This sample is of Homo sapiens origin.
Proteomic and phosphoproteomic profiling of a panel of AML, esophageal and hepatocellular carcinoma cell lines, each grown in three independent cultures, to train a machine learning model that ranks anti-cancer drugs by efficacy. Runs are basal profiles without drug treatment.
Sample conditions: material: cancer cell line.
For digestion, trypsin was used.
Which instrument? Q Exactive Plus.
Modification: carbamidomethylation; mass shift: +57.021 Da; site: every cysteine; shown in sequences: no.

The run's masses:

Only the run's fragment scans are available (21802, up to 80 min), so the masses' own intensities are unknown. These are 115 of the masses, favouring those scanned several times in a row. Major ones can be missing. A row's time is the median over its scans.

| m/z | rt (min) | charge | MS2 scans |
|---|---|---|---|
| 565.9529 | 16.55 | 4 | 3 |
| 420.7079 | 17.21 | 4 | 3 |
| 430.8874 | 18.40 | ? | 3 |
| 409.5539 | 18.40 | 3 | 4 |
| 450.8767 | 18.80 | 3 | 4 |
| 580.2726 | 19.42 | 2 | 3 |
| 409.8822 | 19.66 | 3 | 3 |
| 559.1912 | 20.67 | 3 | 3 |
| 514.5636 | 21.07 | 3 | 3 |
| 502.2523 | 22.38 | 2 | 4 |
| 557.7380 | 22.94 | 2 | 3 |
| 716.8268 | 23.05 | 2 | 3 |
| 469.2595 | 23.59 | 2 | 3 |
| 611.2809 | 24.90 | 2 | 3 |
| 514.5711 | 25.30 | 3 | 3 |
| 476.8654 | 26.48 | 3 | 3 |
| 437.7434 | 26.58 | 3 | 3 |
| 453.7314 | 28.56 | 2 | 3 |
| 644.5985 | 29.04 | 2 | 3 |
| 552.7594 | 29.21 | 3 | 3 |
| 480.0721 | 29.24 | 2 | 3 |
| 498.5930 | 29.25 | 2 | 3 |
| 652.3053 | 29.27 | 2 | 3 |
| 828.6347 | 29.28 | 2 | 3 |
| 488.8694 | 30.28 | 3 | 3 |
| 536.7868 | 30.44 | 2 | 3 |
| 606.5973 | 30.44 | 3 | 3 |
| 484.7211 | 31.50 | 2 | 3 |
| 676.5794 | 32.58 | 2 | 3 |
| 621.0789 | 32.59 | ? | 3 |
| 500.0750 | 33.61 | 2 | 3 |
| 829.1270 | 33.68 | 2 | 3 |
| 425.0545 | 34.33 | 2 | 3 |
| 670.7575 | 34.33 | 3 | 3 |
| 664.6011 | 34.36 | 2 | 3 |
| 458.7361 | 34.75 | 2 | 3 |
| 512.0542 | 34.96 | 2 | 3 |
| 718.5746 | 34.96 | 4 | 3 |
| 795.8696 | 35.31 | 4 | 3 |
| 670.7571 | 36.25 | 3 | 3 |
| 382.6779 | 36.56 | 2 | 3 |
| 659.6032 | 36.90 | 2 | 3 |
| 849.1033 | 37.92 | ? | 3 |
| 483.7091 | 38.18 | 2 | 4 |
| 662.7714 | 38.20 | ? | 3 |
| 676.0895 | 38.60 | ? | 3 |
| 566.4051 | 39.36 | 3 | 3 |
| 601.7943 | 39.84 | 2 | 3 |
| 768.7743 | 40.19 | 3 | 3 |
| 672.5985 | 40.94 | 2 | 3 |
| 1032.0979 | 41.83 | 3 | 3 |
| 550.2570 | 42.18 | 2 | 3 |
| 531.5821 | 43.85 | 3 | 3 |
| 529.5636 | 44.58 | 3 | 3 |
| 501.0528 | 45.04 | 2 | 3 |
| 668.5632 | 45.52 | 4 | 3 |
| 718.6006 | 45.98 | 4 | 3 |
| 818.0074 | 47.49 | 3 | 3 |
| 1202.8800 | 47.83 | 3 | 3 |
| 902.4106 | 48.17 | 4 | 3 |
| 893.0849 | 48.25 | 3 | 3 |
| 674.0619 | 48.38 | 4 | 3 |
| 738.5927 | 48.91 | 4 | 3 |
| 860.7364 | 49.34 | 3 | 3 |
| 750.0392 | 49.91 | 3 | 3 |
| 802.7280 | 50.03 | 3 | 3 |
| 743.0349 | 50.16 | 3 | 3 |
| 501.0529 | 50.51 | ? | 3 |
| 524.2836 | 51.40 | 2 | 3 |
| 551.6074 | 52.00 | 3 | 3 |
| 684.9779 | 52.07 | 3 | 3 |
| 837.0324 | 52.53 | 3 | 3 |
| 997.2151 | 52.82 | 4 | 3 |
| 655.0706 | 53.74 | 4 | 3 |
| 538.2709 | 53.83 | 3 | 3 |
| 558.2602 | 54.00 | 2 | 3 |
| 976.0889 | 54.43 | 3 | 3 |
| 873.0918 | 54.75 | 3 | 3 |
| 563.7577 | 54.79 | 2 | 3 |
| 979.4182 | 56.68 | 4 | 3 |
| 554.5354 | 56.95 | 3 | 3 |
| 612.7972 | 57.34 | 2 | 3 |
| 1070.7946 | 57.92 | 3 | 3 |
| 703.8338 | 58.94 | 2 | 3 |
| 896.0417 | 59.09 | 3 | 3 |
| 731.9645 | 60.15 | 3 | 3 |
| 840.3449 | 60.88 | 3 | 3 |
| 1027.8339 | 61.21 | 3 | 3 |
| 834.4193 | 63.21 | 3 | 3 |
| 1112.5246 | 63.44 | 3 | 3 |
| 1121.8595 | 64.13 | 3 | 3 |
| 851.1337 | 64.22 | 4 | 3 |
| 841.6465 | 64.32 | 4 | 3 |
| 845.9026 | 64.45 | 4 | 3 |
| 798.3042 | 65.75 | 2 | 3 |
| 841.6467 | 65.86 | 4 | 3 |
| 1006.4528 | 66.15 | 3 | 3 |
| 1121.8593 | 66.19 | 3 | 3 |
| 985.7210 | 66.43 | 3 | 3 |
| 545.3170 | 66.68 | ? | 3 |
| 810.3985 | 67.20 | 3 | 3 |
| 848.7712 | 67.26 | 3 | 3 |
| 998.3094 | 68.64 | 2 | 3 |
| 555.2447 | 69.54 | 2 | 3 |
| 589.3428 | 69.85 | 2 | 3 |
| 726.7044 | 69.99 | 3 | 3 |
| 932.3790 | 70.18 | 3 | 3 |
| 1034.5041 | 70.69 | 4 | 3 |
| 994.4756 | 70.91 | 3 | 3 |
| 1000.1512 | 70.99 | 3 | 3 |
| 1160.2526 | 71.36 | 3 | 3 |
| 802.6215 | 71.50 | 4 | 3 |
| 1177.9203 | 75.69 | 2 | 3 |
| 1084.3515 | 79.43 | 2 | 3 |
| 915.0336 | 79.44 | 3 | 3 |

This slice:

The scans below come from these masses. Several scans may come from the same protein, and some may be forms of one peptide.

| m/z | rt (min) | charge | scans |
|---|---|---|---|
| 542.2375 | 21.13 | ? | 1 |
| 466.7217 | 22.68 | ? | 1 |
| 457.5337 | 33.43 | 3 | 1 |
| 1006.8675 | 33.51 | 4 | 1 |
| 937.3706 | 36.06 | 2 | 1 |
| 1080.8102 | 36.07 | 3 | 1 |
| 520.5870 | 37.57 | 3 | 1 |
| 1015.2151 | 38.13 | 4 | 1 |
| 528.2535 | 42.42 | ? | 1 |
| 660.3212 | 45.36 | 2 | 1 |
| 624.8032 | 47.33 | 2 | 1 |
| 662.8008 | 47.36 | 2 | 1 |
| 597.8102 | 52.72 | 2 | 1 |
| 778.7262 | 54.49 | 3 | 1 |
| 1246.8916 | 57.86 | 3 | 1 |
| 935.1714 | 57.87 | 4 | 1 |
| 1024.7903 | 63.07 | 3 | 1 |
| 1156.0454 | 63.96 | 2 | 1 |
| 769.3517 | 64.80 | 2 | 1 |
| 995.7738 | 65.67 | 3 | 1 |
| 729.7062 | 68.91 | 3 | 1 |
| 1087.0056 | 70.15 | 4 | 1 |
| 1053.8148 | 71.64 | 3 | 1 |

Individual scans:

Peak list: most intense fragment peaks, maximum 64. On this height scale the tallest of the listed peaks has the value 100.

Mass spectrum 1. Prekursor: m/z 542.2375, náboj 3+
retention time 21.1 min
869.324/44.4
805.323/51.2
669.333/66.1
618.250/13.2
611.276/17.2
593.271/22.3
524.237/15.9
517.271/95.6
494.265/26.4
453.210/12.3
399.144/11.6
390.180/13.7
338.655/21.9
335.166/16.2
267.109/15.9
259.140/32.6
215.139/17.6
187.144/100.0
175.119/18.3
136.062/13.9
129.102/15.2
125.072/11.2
Peak annotations: 175.119 is y1; 517.271 is y5; 259.140 is y5++; 267.109 is b2; 453.210 is b4; 524.237 is b5; 611.276 is b6; 593.271 is b6-H2O
Assignment: HEVSASTQS(ph)TPASSR
Confidence: tentative, 50%
Close rivals: HEVSASTQST(ph)PASSR - speculative, 35%; other - speculative, 15%
The peaks do not settle the modification site.

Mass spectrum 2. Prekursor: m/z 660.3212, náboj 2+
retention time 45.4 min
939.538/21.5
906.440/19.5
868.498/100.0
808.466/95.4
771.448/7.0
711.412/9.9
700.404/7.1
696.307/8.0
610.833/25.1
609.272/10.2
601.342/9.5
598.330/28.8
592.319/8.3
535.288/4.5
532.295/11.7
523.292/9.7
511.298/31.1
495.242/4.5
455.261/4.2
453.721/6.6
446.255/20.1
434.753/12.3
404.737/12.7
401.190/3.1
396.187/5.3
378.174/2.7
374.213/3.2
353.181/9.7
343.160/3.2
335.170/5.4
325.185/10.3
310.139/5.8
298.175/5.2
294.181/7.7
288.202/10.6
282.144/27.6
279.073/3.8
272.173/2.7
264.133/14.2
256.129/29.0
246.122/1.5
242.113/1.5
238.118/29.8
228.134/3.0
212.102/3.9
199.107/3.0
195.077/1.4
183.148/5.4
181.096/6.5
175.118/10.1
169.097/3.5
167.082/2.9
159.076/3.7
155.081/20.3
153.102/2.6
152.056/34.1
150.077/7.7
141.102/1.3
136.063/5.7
Peak annotations: 175.118 is y1; 288.202 is y2; 609.272 is y5; 696.307 is y6; 906.440 is y8; 453.721 is y8++; 159.076 is b2; 256.129 is b3; 511.298 is y5-H3PO4; 598.330 is y6-H3PO4; 711.412 is y7-H3PO4; 808.466 is y8-H3PO4; 404.737 is y8-H3PO4++; 455.261 is y9-H3PO4++; 495.242 is y9-H2O++; 532.295 is y11-H3PO4++; 238.118 is b3-H2O; 396.187 is b5-H2O; 228.134 is a3; 155.081 is int. PG; 181.096 is int. TP-H2O; 199.107 is int. TP; 242.113 is int. SPG; 298.175 is int. PLS; 343.160 is int. SPGT; 353.181 is int. PGTP
Assignment: ASPGTPLSPGS(ph)LR
Confidence: firm, 98%

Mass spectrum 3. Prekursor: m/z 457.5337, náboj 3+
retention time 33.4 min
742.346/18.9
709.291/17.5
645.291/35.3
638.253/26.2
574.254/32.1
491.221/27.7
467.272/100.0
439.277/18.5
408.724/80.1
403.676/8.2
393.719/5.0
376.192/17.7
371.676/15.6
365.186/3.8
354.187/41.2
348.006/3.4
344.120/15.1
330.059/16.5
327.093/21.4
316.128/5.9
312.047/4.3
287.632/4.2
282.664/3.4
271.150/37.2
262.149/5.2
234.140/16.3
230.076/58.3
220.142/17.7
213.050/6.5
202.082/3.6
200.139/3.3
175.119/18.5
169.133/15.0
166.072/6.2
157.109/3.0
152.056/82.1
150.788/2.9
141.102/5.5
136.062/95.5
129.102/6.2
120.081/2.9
Peak annotations: 175.119 is y1; 262.149 is y2; 376.192 is y3; 491.221 is y4; 638.253 is y5; 709.291 is y6; 403.676 is y7++; 271.150 is b2; 157.109 is y1-H2O; 574.254 is y5-CH4SO; 645.291 is y6-CH4SO; 742.346 is y7-CH4SO; 371.676 is y7-CH4SO++; 354.187 is b3-H3PO4; 467.272 is b4-H3PO4; 234.140 is b4-H3PO4++; 282.664 is b5-H3PO4++; 316.128 is int. PAM(ox)
Assignment: RNT(ph)LPAM(ox)DNSR
Confidence: firm, 99%

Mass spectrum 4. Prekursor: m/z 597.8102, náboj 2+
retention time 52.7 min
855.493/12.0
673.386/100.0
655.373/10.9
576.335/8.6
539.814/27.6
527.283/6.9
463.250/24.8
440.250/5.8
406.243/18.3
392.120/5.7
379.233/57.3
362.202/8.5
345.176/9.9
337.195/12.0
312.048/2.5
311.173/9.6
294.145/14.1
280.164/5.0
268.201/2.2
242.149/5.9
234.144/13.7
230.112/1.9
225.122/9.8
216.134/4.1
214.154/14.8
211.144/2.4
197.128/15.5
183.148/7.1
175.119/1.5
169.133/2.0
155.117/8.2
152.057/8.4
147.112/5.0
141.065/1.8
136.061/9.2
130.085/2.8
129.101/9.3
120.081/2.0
Peak annotations: 147.112 is y1; 234.144 is y2; 362.202 is y3; 463.250 is y4; 576.335 is y5; 673.386 is y6; 337.195 is y6++; 242.149 is b2; 129.101 is y1-H2O; 130.085 is y1-NH3; 216.134 is y2-H2O; 345.176 is y3-NH3; 655.373 is y6-H2O; 855.493 is y8-H3PO4; 225.122 is b2-NH3; 311.173 is b3-H3PO4; 392.120 is b3-NH3; 214.154 is a2; 183.148 is int. LP-CO; 211.144 is int. LP; 230.112 is int. TQ; 440.250 is int. PLTQ; 527.283 is int. PLTQS
Assignment: QLS(ph)LPLTQSK
Confidence: firm, 99%

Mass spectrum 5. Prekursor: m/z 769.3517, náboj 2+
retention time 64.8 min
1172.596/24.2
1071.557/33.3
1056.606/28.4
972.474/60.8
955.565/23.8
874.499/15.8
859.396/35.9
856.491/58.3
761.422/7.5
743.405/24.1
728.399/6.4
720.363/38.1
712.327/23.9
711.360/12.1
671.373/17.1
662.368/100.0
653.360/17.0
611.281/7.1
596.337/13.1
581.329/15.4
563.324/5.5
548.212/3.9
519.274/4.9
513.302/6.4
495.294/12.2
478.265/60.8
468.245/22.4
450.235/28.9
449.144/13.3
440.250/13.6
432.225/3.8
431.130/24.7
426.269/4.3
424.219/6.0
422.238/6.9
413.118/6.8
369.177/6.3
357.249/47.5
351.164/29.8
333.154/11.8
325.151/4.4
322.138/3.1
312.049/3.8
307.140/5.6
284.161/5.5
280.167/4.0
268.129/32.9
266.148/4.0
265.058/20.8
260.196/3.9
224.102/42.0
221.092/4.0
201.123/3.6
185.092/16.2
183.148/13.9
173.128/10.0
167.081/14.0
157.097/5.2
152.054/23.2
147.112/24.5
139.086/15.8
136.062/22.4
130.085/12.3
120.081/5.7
Peak annotations: 147.112 is y1; 260.196 is y2; 357.249 is y3; 611.281 is y5; 712.327 is y6; 859.396 is y7; 972.474 is y8; 1071.557 is y9; 1172.596 is y10; 265.058 is b2; 130.085 is y1-NH3; 426.269 is y4-H3PO4; 513.302 is y5-H3PO4; 761.422 is y7-H3PO4; 874.499 is y8-H3PO4; 167.081 is b2-H3PO4; 268.129 is b3-H3PO4; 369.177 is b4-H3PO4; 449.144 is b4-H2O; 468.245 is b5-H3PO4; 548.212 is b5-H2O; 581.329 is b6-H3PO4; 728.399 is b7-H3PO4; 720.363 is parent-H3PO4++; 173.128 is int. TV-CO; 201.123 is int. TV; 120.081 is immonium F
Assignment: S(ph)PTTVLFTSS(ph)PIK
Confidence: good, 95%
Close rivals: S(ph)PTTVLFTS(ph)SPIK - speculative, 5%
The peaks do not settle the modification site.

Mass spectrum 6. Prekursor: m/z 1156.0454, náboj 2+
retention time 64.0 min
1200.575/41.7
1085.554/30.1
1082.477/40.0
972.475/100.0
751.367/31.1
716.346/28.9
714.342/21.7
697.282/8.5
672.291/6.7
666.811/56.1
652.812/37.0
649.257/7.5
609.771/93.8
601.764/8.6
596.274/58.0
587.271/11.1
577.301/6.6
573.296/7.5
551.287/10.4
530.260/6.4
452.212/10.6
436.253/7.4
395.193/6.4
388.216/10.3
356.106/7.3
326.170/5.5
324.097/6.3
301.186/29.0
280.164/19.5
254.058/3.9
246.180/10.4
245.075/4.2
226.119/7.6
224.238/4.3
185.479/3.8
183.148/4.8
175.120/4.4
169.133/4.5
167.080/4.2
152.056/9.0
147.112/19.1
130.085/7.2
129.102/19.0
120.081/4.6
Peak annotations: 147.112 is y1; 301.186 is y3; 388.216 is y4; 573.296 is y6; 972.475 is y10; 1085.554 is y11; 1200.575 is y12; 324.097 is b3; 649.257 is b6; 130.085 is y1-NH3; 226.119 is b3-H3PO4; 436.253 is b5-H3PO4; 551.287 is b6-H3PO4; 714.342 is b7-H3PO4; 129.102 is a2; 326.170 is int. PLD
Assignment: VGS(ph)PLDYSLVDLPSTNGQSPGK
Confidence: firm, 98%

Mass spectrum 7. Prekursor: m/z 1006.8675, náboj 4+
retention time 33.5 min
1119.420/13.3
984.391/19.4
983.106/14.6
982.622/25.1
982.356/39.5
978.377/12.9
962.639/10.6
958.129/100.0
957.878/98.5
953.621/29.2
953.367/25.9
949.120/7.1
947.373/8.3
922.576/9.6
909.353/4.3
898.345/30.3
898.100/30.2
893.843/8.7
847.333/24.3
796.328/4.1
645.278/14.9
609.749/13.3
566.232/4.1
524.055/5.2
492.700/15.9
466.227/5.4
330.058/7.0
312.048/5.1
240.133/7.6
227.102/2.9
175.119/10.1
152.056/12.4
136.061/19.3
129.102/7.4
Peak annotations: 175.119 is y1; 645.278 is y5; 847.333 is y7; 984.391 is y8; 492.700 is y8++; 566.232 is y9++; 609.749 is y10++; 1119.420 is y19++; 240.133 is b2; 466.227 is b4; 909.353 is y15-H2O++
Assignment: (pyro)-QKPES(ph)DDDS(ph)DRENKGEDTEMQNDSFHSDSHMDR
Confidence: tentative, 60%
Close rivals: (pyro)-QKPESDDDS(ph)DRENKGEDT(ph)EMQNDSFHSDSHMDR - speculative, 20%; other - speculative, 20%
The peaks do not settle the modification site.

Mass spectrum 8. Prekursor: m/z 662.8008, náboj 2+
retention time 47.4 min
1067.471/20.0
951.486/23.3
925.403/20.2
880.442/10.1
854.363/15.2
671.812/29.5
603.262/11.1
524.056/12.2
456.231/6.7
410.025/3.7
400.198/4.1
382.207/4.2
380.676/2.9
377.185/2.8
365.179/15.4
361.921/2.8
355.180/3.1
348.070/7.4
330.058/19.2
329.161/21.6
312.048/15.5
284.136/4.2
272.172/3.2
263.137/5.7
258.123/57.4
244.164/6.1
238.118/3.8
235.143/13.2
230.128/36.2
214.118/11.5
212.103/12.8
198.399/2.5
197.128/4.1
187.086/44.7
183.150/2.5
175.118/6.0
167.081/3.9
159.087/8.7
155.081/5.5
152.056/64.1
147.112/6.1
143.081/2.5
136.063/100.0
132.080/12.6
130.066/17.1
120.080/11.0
Peak annotations: 147.112 is y1; 244.164 is y2; 854.363 is y7; 925.403 is y8; 1067.471 is y10; 258.123 is b2; 329.161 is b3; 400.198 is b4; 230.128 is a2; 214.118 is int. AAA
Assignment: AWAAALENSS(ph)PK
Confidence: fair, 75%
Close rivals: AWAAALENS(ph)SPK - speculative, 20%
The peaks do not settle the modification site.

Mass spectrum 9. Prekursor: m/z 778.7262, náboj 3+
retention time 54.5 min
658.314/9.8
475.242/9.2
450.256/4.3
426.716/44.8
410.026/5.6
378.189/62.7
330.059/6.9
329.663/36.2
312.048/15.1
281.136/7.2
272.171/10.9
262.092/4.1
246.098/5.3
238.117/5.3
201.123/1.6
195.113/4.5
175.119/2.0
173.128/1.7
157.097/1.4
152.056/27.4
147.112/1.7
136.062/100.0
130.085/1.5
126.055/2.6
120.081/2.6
Peak annotations: 175.119 is y1; 272.171 is y2; 658.314 is b7; 450.256 is y9-H3PO4++
Assignment: DPGPPPPPPPPPPPPPPPGLS(ph)PR
Confidence: tentative, 60%
Close rivals: other - tentative, 40%

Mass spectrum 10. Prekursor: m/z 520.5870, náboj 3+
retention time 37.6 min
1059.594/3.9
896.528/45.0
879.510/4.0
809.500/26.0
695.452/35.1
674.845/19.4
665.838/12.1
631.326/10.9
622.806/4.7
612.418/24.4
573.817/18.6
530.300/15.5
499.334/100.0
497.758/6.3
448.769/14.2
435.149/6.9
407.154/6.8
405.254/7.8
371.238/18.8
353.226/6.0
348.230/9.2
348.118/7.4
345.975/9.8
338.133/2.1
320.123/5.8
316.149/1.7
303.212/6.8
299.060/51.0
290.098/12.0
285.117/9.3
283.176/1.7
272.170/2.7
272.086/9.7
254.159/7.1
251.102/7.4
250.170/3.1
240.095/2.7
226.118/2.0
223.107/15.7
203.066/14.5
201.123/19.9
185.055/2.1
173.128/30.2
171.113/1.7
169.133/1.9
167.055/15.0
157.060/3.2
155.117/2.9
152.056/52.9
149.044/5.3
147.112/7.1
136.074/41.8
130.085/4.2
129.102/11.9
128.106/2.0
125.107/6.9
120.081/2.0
Peak annotations: 147.112 is y1; 303.212 is y2; 499.334 is y4; 250.170 is y4++; 612.418 is y5; 497.758 is y8++; 622.806 is y10++; 201.123 is b2; 316.149 is b3; 129.102 is y1-H2O; 130.085 is y1-NH3; 695.452 is y6-H3PO4; 348.230 is y6-H3PO4++; 809.500 is y7-H3PO4; 405.254 is y7-H3PO4++; 896.528 is y8-H3PO4; 448.769 is y8-H3PO4++; 1059.594 is y9-H3PO4; 530.300 is y9-H3PO4++; 573.817 is y10-H3PO4++; 631.326 is y11-H3PO4++; 674.845 is y12-H3PO4++; 173.128 is a2; 185.055 is int. SD-H2O; 203.066 is int. SD; 223.107 is int. SY-CO; 251.102 is int. SY; 272.086 is int. SDS-H2O; 290.098 is int. SDS; 320.123 is int. SYS-H2O; 338.133 is int. SYS; 353.226 is int. PVR; 136.074 is immonium Y
Assignment: LSDSYSNT(ph)LPVRK
Confidence: firm, 99%

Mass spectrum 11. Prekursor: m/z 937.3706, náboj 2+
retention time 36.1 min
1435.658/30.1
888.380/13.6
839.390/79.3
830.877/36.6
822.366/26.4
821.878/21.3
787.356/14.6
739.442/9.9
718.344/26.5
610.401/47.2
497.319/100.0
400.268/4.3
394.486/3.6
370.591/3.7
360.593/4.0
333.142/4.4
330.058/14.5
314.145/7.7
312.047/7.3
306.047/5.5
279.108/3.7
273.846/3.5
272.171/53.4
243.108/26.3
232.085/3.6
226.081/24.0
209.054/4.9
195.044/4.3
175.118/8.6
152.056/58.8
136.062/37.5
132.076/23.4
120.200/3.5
Peak annotations: 175.118 is y1; 272.171 is y2; 400.268 is y3; 497.319 is y4; 610.401 is y5; 739.442 is y6; 243.108 is b2; 314.145 is b3; 226.081 is b2-NH3; 888.380 is parent-H3PO4++
Assignment: NQAS(ph)DS(ph)ENEELPKPR
Confidence: firm, 99%

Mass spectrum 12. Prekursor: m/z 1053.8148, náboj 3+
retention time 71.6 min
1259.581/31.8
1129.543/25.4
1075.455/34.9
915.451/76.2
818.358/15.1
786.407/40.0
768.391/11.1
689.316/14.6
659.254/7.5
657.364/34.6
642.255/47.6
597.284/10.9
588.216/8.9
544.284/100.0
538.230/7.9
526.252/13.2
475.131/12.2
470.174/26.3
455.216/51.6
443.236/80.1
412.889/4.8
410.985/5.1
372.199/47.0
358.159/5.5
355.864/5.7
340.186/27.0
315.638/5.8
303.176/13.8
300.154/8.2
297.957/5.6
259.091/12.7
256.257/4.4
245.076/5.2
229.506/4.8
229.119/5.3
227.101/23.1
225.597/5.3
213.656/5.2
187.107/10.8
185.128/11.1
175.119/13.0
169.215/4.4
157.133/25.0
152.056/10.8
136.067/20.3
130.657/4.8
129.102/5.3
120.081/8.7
Peak annotations: no assignments
Assignment: unknown

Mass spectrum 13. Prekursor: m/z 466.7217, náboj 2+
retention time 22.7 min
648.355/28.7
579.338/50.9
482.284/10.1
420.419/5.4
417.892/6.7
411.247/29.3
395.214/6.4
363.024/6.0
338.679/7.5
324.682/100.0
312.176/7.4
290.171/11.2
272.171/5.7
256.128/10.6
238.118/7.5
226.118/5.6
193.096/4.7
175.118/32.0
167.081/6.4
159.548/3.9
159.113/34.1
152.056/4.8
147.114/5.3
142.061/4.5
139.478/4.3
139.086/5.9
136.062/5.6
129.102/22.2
Peak annotations: 175.118 is y1; 312.176 is y2; 411.247 is y3; 482.284 is y4; 579.338 is y5; 290.171 is y5++; 648.355 is y6-H3PO4; 324.682 is y6-H3PO4++; 256.128 is b3-H3PO4; 159.113 is a2
Assignment: SVS(ph)PAVHR
Confidence: firm, 98%

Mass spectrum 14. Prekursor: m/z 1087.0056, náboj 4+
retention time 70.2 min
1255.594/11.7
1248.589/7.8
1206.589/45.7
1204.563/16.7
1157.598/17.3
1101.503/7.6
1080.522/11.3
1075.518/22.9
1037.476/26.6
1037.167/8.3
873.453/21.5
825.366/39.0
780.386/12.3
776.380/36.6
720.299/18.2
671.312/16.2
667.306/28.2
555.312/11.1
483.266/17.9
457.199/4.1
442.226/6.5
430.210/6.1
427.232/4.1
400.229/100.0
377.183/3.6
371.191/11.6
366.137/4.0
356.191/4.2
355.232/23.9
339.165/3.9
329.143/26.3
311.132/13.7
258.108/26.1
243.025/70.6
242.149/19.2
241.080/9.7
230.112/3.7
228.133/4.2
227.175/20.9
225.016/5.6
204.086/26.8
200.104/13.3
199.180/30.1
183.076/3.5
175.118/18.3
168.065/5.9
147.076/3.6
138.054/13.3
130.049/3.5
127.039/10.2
Peak annotations: 175.118 is y1; 400.229 is y3; 720.299 is y12++; 825.366 is y14++; 227.175 is b2; 355.232 is b3; 555.312 is b5; 483.266 is y4-H3PO4; 873.453 is y8-H3PO4; 1075.518 is y10-H3PO4; 1204.563 is y11-H3PO4; 671.312 is y12-H3PO4++; 776.380 is y14-H3PO4++; 1037.476 is y19-H3PO4++; 1206.589 is y22-H3PO4++; 780.386 is b7-NH3; 199.180 is a2; 200.104 is int. AQ; 228.133 is int. NL; 230.112 is int. QE-CO; 242.149 is int. LQ; 258.108 is int. QE; 311.132 is int. QEA-H2O; 329.143 is int. QEA; 356.191 is int. QNL; 371.191 is int. LQE; 427.232 is int. AQNL; 430.210 is int. NLMA; 442.226 is int. LQEA
Assignment: ILQEAQNLMALTNVDT(ph)PLKGGLNT(ph)PLHESDFSGVT(ph)PQR
Confidence: tentative, 50%
Close rivals: ILQEAQNLMALT(ph)NVDTPLKGGLNT(ph)PLHESDFSGVT(ph)PQR - speculative, 35%; other - speculative, 15%
The peaks do not settle the modification site.

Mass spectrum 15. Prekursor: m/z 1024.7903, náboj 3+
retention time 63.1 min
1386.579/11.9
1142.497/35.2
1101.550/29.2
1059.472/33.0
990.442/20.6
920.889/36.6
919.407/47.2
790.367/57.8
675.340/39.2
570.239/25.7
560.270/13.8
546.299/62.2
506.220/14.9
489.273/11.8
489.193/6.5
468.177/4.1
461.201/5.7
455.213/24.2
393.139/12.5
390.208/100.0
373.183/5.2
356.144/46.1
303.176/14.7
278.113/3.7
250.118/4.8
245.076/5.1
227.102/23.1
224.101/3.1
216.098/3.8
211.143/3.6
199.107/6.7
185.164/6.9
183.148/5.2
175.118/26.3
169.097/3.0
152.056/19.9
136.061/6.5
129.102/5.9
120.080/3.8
Peak annotations: 175.118 is y1; 303.176 is y2; 390.208 is y3; 489.273 is y4; 546.299 is y5; 675.340 is y6; 790.367 is y7; 919.407 is y8; 990.442 is y9; 373.183 is y3-NH3; 1059.472 is y10-H3PO4; 185.164 is a2; 183.148 is int. PL-CO; 199.107 is int. PE-CO; 211.143 is int. PL; 216.098 is int. SQ; 227.102 is int. PE; 245.076 is int. DE; 250.118 is int. NY-CO; 278.113 is int. NY; 356.144 is int. PEE; 393.139 is int. DNY; 455.213 is int. PEEV; 506.220 is int. LDNY; 570.239 is int. PEEVD
Assignment: VLDNYLTSPLPEEVDETS(ph)AEDEGVSQR
Confidence: fair, 70%
Close rivals: VLDNYLTS(ph)PLPEEVDETSAEDEGVSQR - speculative, 5%; VLDNYLTSPLPEEVDET(ph)SAEDEGVSQR - speculative, 5%; other - speculative, 20%
The peaks do not settle the modification site.

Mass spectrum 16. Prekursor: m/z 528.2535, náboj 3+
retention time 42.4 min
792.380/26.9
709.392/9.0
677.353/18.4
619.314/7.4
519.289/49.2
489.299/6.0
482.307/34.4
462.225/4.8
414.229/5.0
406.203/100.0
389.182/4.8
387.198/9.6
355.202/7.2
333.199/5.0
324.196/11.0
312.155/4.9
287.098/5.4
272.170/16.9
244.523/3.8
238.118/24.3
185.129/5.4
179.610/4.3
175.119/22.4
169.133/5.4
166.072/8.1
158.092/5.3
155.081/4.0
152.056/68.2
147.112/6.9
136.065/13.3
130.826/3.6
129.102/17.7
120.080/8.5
Peak annotations: 175.119 is y1; 406.203 is y4; 519.289 is y5; 677.353 is y7; 792.380 is y8; 185.129 is b2; 414.229 is b4; 158.092 is y1-NH3; 389.182 is y4-NH3; 312.155 is int. PVD
Assignment: LAQTT(ph)PVDSALGSSR
Confidence: good, 90%
Close rivals: LAQT(ph)TPVDSALGSSR - speculative, 10%
The peaks do not settle the modification site.

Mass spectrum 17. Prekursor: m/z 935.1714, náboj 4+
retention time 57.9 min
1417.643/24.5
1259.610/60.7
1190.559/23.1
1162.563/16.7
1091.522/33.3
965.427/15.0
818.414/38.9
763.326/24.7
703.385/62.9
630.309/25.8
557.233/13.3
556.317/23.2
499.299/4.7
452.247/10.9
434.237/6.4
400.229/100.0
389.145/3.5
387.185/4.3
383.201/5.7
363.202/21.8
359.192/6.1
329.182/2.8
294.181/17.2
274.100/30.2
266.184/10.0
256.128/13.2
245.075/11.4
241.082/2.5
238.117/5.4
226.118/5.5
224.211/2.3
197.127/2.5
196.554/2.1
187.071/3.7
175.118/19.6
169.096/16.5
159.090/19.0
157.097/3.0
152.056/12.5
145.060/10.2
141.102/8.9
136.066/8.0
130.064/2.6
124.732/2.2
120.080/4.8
Peak annotations: 175.118 is y1; 400.229 is y3; 499.299 is y4; 556.317 is y5; 703.385 is y6; 818.414 is y7; 1091.522 is y9; 1162.563 is y10; 1259.610 is y11; 630.309 is y11++; 145.060 is b2; 274.100 is b3; 387.185 is b4; 965.427 is b9; 383.201 is y3-NH3; 359.192 is a4; 141.102 is int. AP-CO; 157.097 is int. GV; 169.096 is int. AP; 187.071 is int. GE; 197.127 is int. PV; 226.118 is int. PQ; 238.117 is int. ASP-H2O; 256.128 is int. ASP; 294.181 is int. PPV; 389.145 is int. SWD; 452.247 is int. PPVSA; 557.233 is int. PASWD; 120.080 is immonium F; 159.090 is immonium W
Assignment: SGEIPSEQHPGASAS(ph)PPCASPPVSAPASWDFGVPQR
Confidence: tentative, 45%
Close rivals: SGEIPSEQHPGASASPPCAS(ph)PPVSAPASWDFGVPQR - speculative, 25%; SGEIPSEQHPGAS(ph)ASPPCASPPVSAPASWDFGVPQR - speculative, 15%; other - speculative, 15%
The peaks do not settle the modification site.

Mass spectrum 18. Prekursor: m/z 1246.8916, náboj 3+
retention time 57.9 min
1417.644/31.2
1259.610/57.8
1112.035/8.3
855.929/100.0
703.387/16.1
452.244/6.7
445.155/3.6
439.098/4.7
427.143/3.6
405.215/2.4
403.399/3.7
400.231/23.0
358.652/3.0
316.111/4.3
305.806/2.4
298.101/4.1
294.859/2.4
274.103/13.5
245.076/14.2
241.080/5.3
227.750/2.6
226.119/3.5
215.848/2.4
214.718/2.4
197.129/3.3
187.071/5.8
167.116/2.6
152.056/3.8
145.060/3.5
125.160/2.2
Peak annotations: 400.231 is y3; 703.387 is y6; 1259.610 is y11; 855.929 is y16++; 1112.035 is y21++; 145.060 is b2; 274.103 is b3; 1417.644 is b15-H3PO4; 187.071 is int. GE; 197.129 is int. PV; 226.119 is int. PQ
Assignment: SGEIPSEQHPGASAS(ph)PPCASPPVSAPASWDFGVPQR via the M+1 peak
Confidence: speculative, 35%
Close rivals: SGEIPSEQHPGAS(ph)ASPPCASPPVSAPASWDFGVPQR via the M+1 peak - speculative, 10%; SGEIPS(ph)EQHPGASASPPCASPPVSAPASWDFGVPQR via the M+1 peak - speculative, 10%; other - tentative, 45%
The peaks do not settle the modification site.

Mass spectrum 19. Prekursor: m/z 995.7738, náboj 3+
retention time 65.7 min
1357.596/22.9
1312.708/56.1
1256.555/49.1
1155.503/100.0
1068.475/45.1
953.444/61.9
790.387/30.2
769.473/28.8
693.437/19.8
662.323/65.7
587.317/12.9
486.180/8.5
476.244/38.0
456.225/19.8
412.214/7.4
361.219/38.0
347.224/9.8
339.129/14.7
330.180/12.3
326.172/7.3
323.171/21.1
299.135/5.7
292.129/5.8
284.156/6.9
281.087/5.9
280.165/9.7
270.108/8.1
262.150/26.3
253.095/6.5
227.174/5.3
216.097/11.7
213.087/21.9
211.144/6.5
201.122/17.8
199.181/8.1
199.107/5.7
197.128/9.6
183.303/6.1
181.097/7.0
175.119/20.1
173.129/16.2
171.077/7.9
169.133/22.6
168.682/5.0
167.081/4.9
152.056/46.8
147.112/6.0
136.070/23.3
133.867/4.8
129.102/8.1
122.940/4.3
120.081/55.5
Peak annotations: 175.119 is y1; 262.150 is y2; 361.219 is y3; 476.244 is y4; 662.323 is y5; 790.387 is y6; 953.444 is y7; 1068.475 is y8; 1155.503 is y9; 1256.555 is y10; 1357.596 is y11; 201.122 is b2; 330.180 is b3-H2O; 587.317 is b6-H3PO4; 173.129 is a2; 169.133 is int. PV-CO; 197.128 is int. PV; 216.097 is int. SQ; 292.129 is int. YQ; 326.172 is int. EPV; 120.081 is immonium F
Assignment: SIFS(ph)GIGSTAEPVSQSTTSDYQWDVSR
Confidence: speculative, 35%
Close rivals: SIFSGIGSTAEPVS(ph)QSTTSDYQWDVSR - speculative, 20%; SIFSGIGSTAEPVSQS(ph)TTSDYQWDVSR - speculative, 15%; SIFSGIGS(ph)TAEPVSQSTTSDYQWDVSR - speculative, 10%; other - speculative, 20%
The peaks do not settle the modification site.

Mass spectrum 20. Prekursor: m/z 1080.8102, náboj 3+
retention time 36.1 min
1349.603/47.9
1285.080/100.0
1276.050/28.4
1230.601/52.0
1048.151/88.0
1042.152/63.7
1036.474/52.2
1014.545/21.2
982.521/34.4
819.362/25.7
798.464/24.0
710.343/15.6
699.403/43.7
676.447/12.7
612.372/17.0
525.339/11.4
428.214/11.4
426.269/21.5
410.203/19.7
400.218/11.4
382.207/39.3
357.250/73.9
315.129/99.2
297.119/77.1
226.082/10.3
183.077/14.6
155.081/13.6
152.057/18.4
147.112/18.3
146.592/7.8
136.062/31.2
Peak annotations: 147.112 is y1; 357.250 is y3; 710.343 is y6; 315.129 is b3; 428.214 is b4; 819.362 is b14++; 426.269 is y4-H3PO4; 525.339 is y5-H3PO4; 612.372 is y6-H3PO4; 699.403 is y7-H3PO4; 798.464 is y8-H3PO4; 1014.545 is y10-H3PO4; 183.077 is b2-H2O; 297.119 is b3-H2O; 410.203 is b4-H2O; 400.218 is a4; 1048.151 is parent-H3PO4+++
Assignment: EANLQQNEEKNHSDSSTSESEVSSVS(ph)PLK
Confidence: good, 90%

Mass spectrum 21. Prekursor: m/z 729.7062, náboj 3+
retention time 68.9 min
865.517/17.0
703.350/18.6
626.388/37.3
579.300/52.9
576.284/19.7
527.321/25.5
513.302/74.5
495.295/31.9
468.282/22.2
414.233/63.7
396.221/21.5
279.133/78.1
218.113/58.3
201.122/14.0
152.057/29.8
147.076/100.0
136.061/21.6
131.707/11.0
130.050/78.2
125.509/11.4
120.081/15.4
Peak annotations: 147.076 is y1; 218.113 is y2; 201.122 is b2; 513.302 is b6; 626.388 is b7; 130.050 is y1-NH3; 495.295 is b6-H2O
Assignment: VTGAALIPPPGGTSLTS(ph)LGQAAQ
Confidence: speculative, 25%
Close rivals: VTGAALIPPPGGTS(ph)LTSLGQAAQ - speculative, 15%; VTGAALIPPPGGTSLT(ph)SLGQAAQ - speculative, 10%; VTGAALIPPPGGT(ph)SLTSLGQAAQ - speculative, 5%; other - tentative, 45%
The peaks do not settle the modification site.

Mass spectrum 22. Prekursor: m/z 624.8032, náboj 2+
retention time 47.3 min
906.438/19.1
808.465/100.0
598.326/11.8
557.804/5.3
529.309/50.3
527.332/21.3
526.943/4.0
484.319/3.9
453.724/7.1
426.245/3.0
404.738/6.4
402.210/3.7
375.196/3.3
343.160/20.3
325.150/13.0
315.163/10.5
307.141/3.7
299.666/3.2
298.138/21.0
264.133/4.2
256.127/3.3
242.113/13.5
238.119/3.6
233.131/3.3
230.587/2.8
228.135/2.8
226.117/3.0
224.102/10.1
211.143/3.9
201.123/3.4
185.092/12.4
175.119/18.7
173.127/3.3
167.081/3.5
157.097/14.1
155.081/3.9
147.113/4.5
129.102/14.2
Compared with scan 2, this peptide measures about 71.04 Da lighter. Shared peaks include that scan's y1, y8 and y8++. Shifted by that mass: scan 2's b3 to 185.092 (b2 here).
Peak annotations: 175.119 is y1; 529.309 is y5; 906.438 is y8; 453.724 is y8++; 185.092 is b2; 242.113 is b3; 343.160 is b4; 598.326 is y6-H3PO4; 299.666 is y6-H3PO4++; 808.465 is y8-H3PO4; 404.738 is y8-H3PO4++; 167.081 is b2-H2O; 224.102 is b3-H2O; 325.150 is b4-H2O; 157.097 is a2; 315.163 is a4; 155.081 is int. PG; 173.127 is int. SL-CO; 201.123 is int. SL; 211.143 is int. PL; 238.119 is int. PGT-H2O; 256.127 is int. PGT
Assignment: SPGTPLS(ph)PGSLR
Confidence: firm, 99%

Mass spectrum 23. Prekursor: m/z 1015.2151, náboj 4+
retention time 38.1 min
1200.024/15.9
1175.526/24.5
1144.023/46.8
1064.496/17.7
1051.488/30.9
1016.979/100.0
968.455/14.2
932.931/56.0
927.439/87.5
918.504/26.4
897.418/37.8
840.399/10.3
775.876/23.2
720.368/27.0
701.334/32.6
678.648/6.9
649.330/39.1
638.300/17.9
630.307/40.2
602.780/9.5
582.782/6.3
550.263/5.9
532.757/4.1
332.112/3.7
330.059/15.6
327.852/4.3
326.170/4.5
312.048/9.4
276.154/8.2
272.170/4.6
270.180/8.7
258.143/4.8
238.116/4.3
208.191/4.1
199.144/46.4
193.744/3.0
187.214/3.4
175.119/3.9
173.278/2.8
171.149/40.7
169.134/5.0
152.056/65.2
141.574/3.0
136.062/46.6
Peak annotations: 276.154 is y2; 630.307 is y5; 927.439 is y8; 1064.496 is y9; 532.757 is y9++; 775.876 is y14++; 840.399 is y15++; 897.418 is y16++; 932.931 is y17++; 968.455 is y18++; 1016.979 is y19++; 199.144 is b2; 270.180 is b3; 918.504 is b9; 258.143 is y2-H2O; 1175.526 is y10-NH3; 1051.488 is y20-H3PO4++; 171.149 is a2; 326.170 is int. PVE; 550.263 is int. PVESH; 649.330 is int. PVESHV
Assignment: VVAPVESHVPESNQAQGES(ph)PAANEGTTVQHPEAPQEEK
Confidence: good, 85%
Close rivals: other - speculative, 15%

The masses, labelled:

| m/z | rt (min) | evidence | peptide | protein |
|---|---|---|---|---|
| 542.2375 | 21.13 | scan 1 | HEVSASTQS(ph)TPASSR (site uncertain) | SPTBN1 |
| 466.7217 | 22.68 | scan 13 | SVS(ph)PAVHR | RFX7 |
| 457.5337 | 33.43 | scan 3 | RNT(ph)LPAM(ox)DNSR | GAB2 |
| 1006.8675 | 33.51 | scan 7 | (pyro)-QKPES(ph)DDDS(ph)DRENKGEDTEMQNDSFHSDSHMDR (uncertain) | IWS1, if the peptide is right |
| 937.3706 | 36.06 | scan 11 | NQAS(ph)DS(ph)ENEELPKPR | IWS1 |
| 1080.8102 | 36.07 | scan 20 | EANLQQNEEKNHSDSSTSESEVSSVS(ph)PLK | PPP4R2 |
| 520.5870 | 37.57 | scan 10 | LSDSYSNT(ph)LPVRK | BAIAP2 |
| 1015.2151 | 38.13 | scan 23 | VVAPVESHVPESNQAQGES(ph)PAANEGTTVQHPEAPQEEK | SPEN |
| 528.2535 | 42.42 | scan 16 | LAQTT(ph)PVDSALGSSR (site uncertain) | RFX7 |
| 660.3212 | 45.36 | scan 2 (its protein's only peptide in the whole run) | ASPGTPLSPGS(ph)LR | SLCO4A1 (rests on one peptide) |
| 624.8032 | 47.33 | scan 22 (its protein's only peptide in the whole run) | SPGTPLS(ph)PGSLR | SLCO4A1 (rests on one peptide) |
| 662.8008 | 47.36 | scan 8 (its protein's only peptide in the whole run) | AWAAALENSS(ph)PK (site uncertain) | PPRC1 (rests on one peptide) |
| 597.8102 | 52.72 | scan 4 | QLS(ph)LPLTQSK | MTMR12 |
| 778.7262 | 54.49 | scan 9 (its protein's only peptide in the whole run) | DPGPPPPPPPPPPPPPPPGLS(ph)PR (uncertain) | HOXB4, if the peptide is right (rests on one peptide) |
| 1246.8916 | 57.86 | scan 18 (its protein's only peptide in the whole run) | SGEIPSEQHPGASAS(ph)PPCASPPVSAPASWDFGVPQR via the M+1 peak (only a guess) | DLX2, if the peptide is right (rests on one peptide) |
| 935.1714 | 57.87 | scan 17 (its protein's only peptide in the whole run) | SGEIPSEQHPGASAS(ph)PPCASPPVSAPASWDFGVPQR (site uncertain) | DLX2 (rests on one peptide) |
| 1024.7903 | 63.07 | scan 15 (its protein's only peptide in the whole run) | VLDNYLTSPLPEEVDETS(ph)AEDEGVSQR (site uncertain) | CLIC1 (rests on one peptide) |
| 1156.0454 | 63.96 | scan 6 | VGS(ph)PLDYSLVDLPSTNGQSPGK | RSF1 |
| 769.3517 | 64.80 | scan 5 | S(ph)PTTVLFTSS(ph)PIK (site uncertain) | RFX7 |
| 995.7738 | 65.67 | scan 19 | SIFS(ph)GIGSTAEPVSQSTTSDYQWDVSR (only a guess) | MTDH, if the peptide is right |
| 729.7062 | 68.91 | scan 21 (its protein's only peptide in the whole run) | VTGAALIPPPGGTSLTS(ph)LGQAAQ (only a guess) | NDUFAF3, if the peptide is right (rests on one peptide) |
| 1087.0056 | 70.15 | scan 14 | ILQEAQNLMALTNVDT(ph)PLKGGLNT(ph)PLHESDFSGVT(ph)PQR (site uncertain) | CDC5L |
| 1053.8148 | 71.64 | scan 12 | unassigned | - |

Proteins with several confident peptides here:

- Scans 2 and 22: 2 peptides of Solute carrier organic anion transporter family member 4A1 (SLCO4A1, Q96BD0). These scans cover residues 33-45 of its 722 residues.
- Scans 5, 13 and 16: 3 peptides of DNA-binding protein RFX7 (RFX7, Q2KHR2). These scans cover residues 446-458, 984-998 and 1166-1173 of its 1460 residues.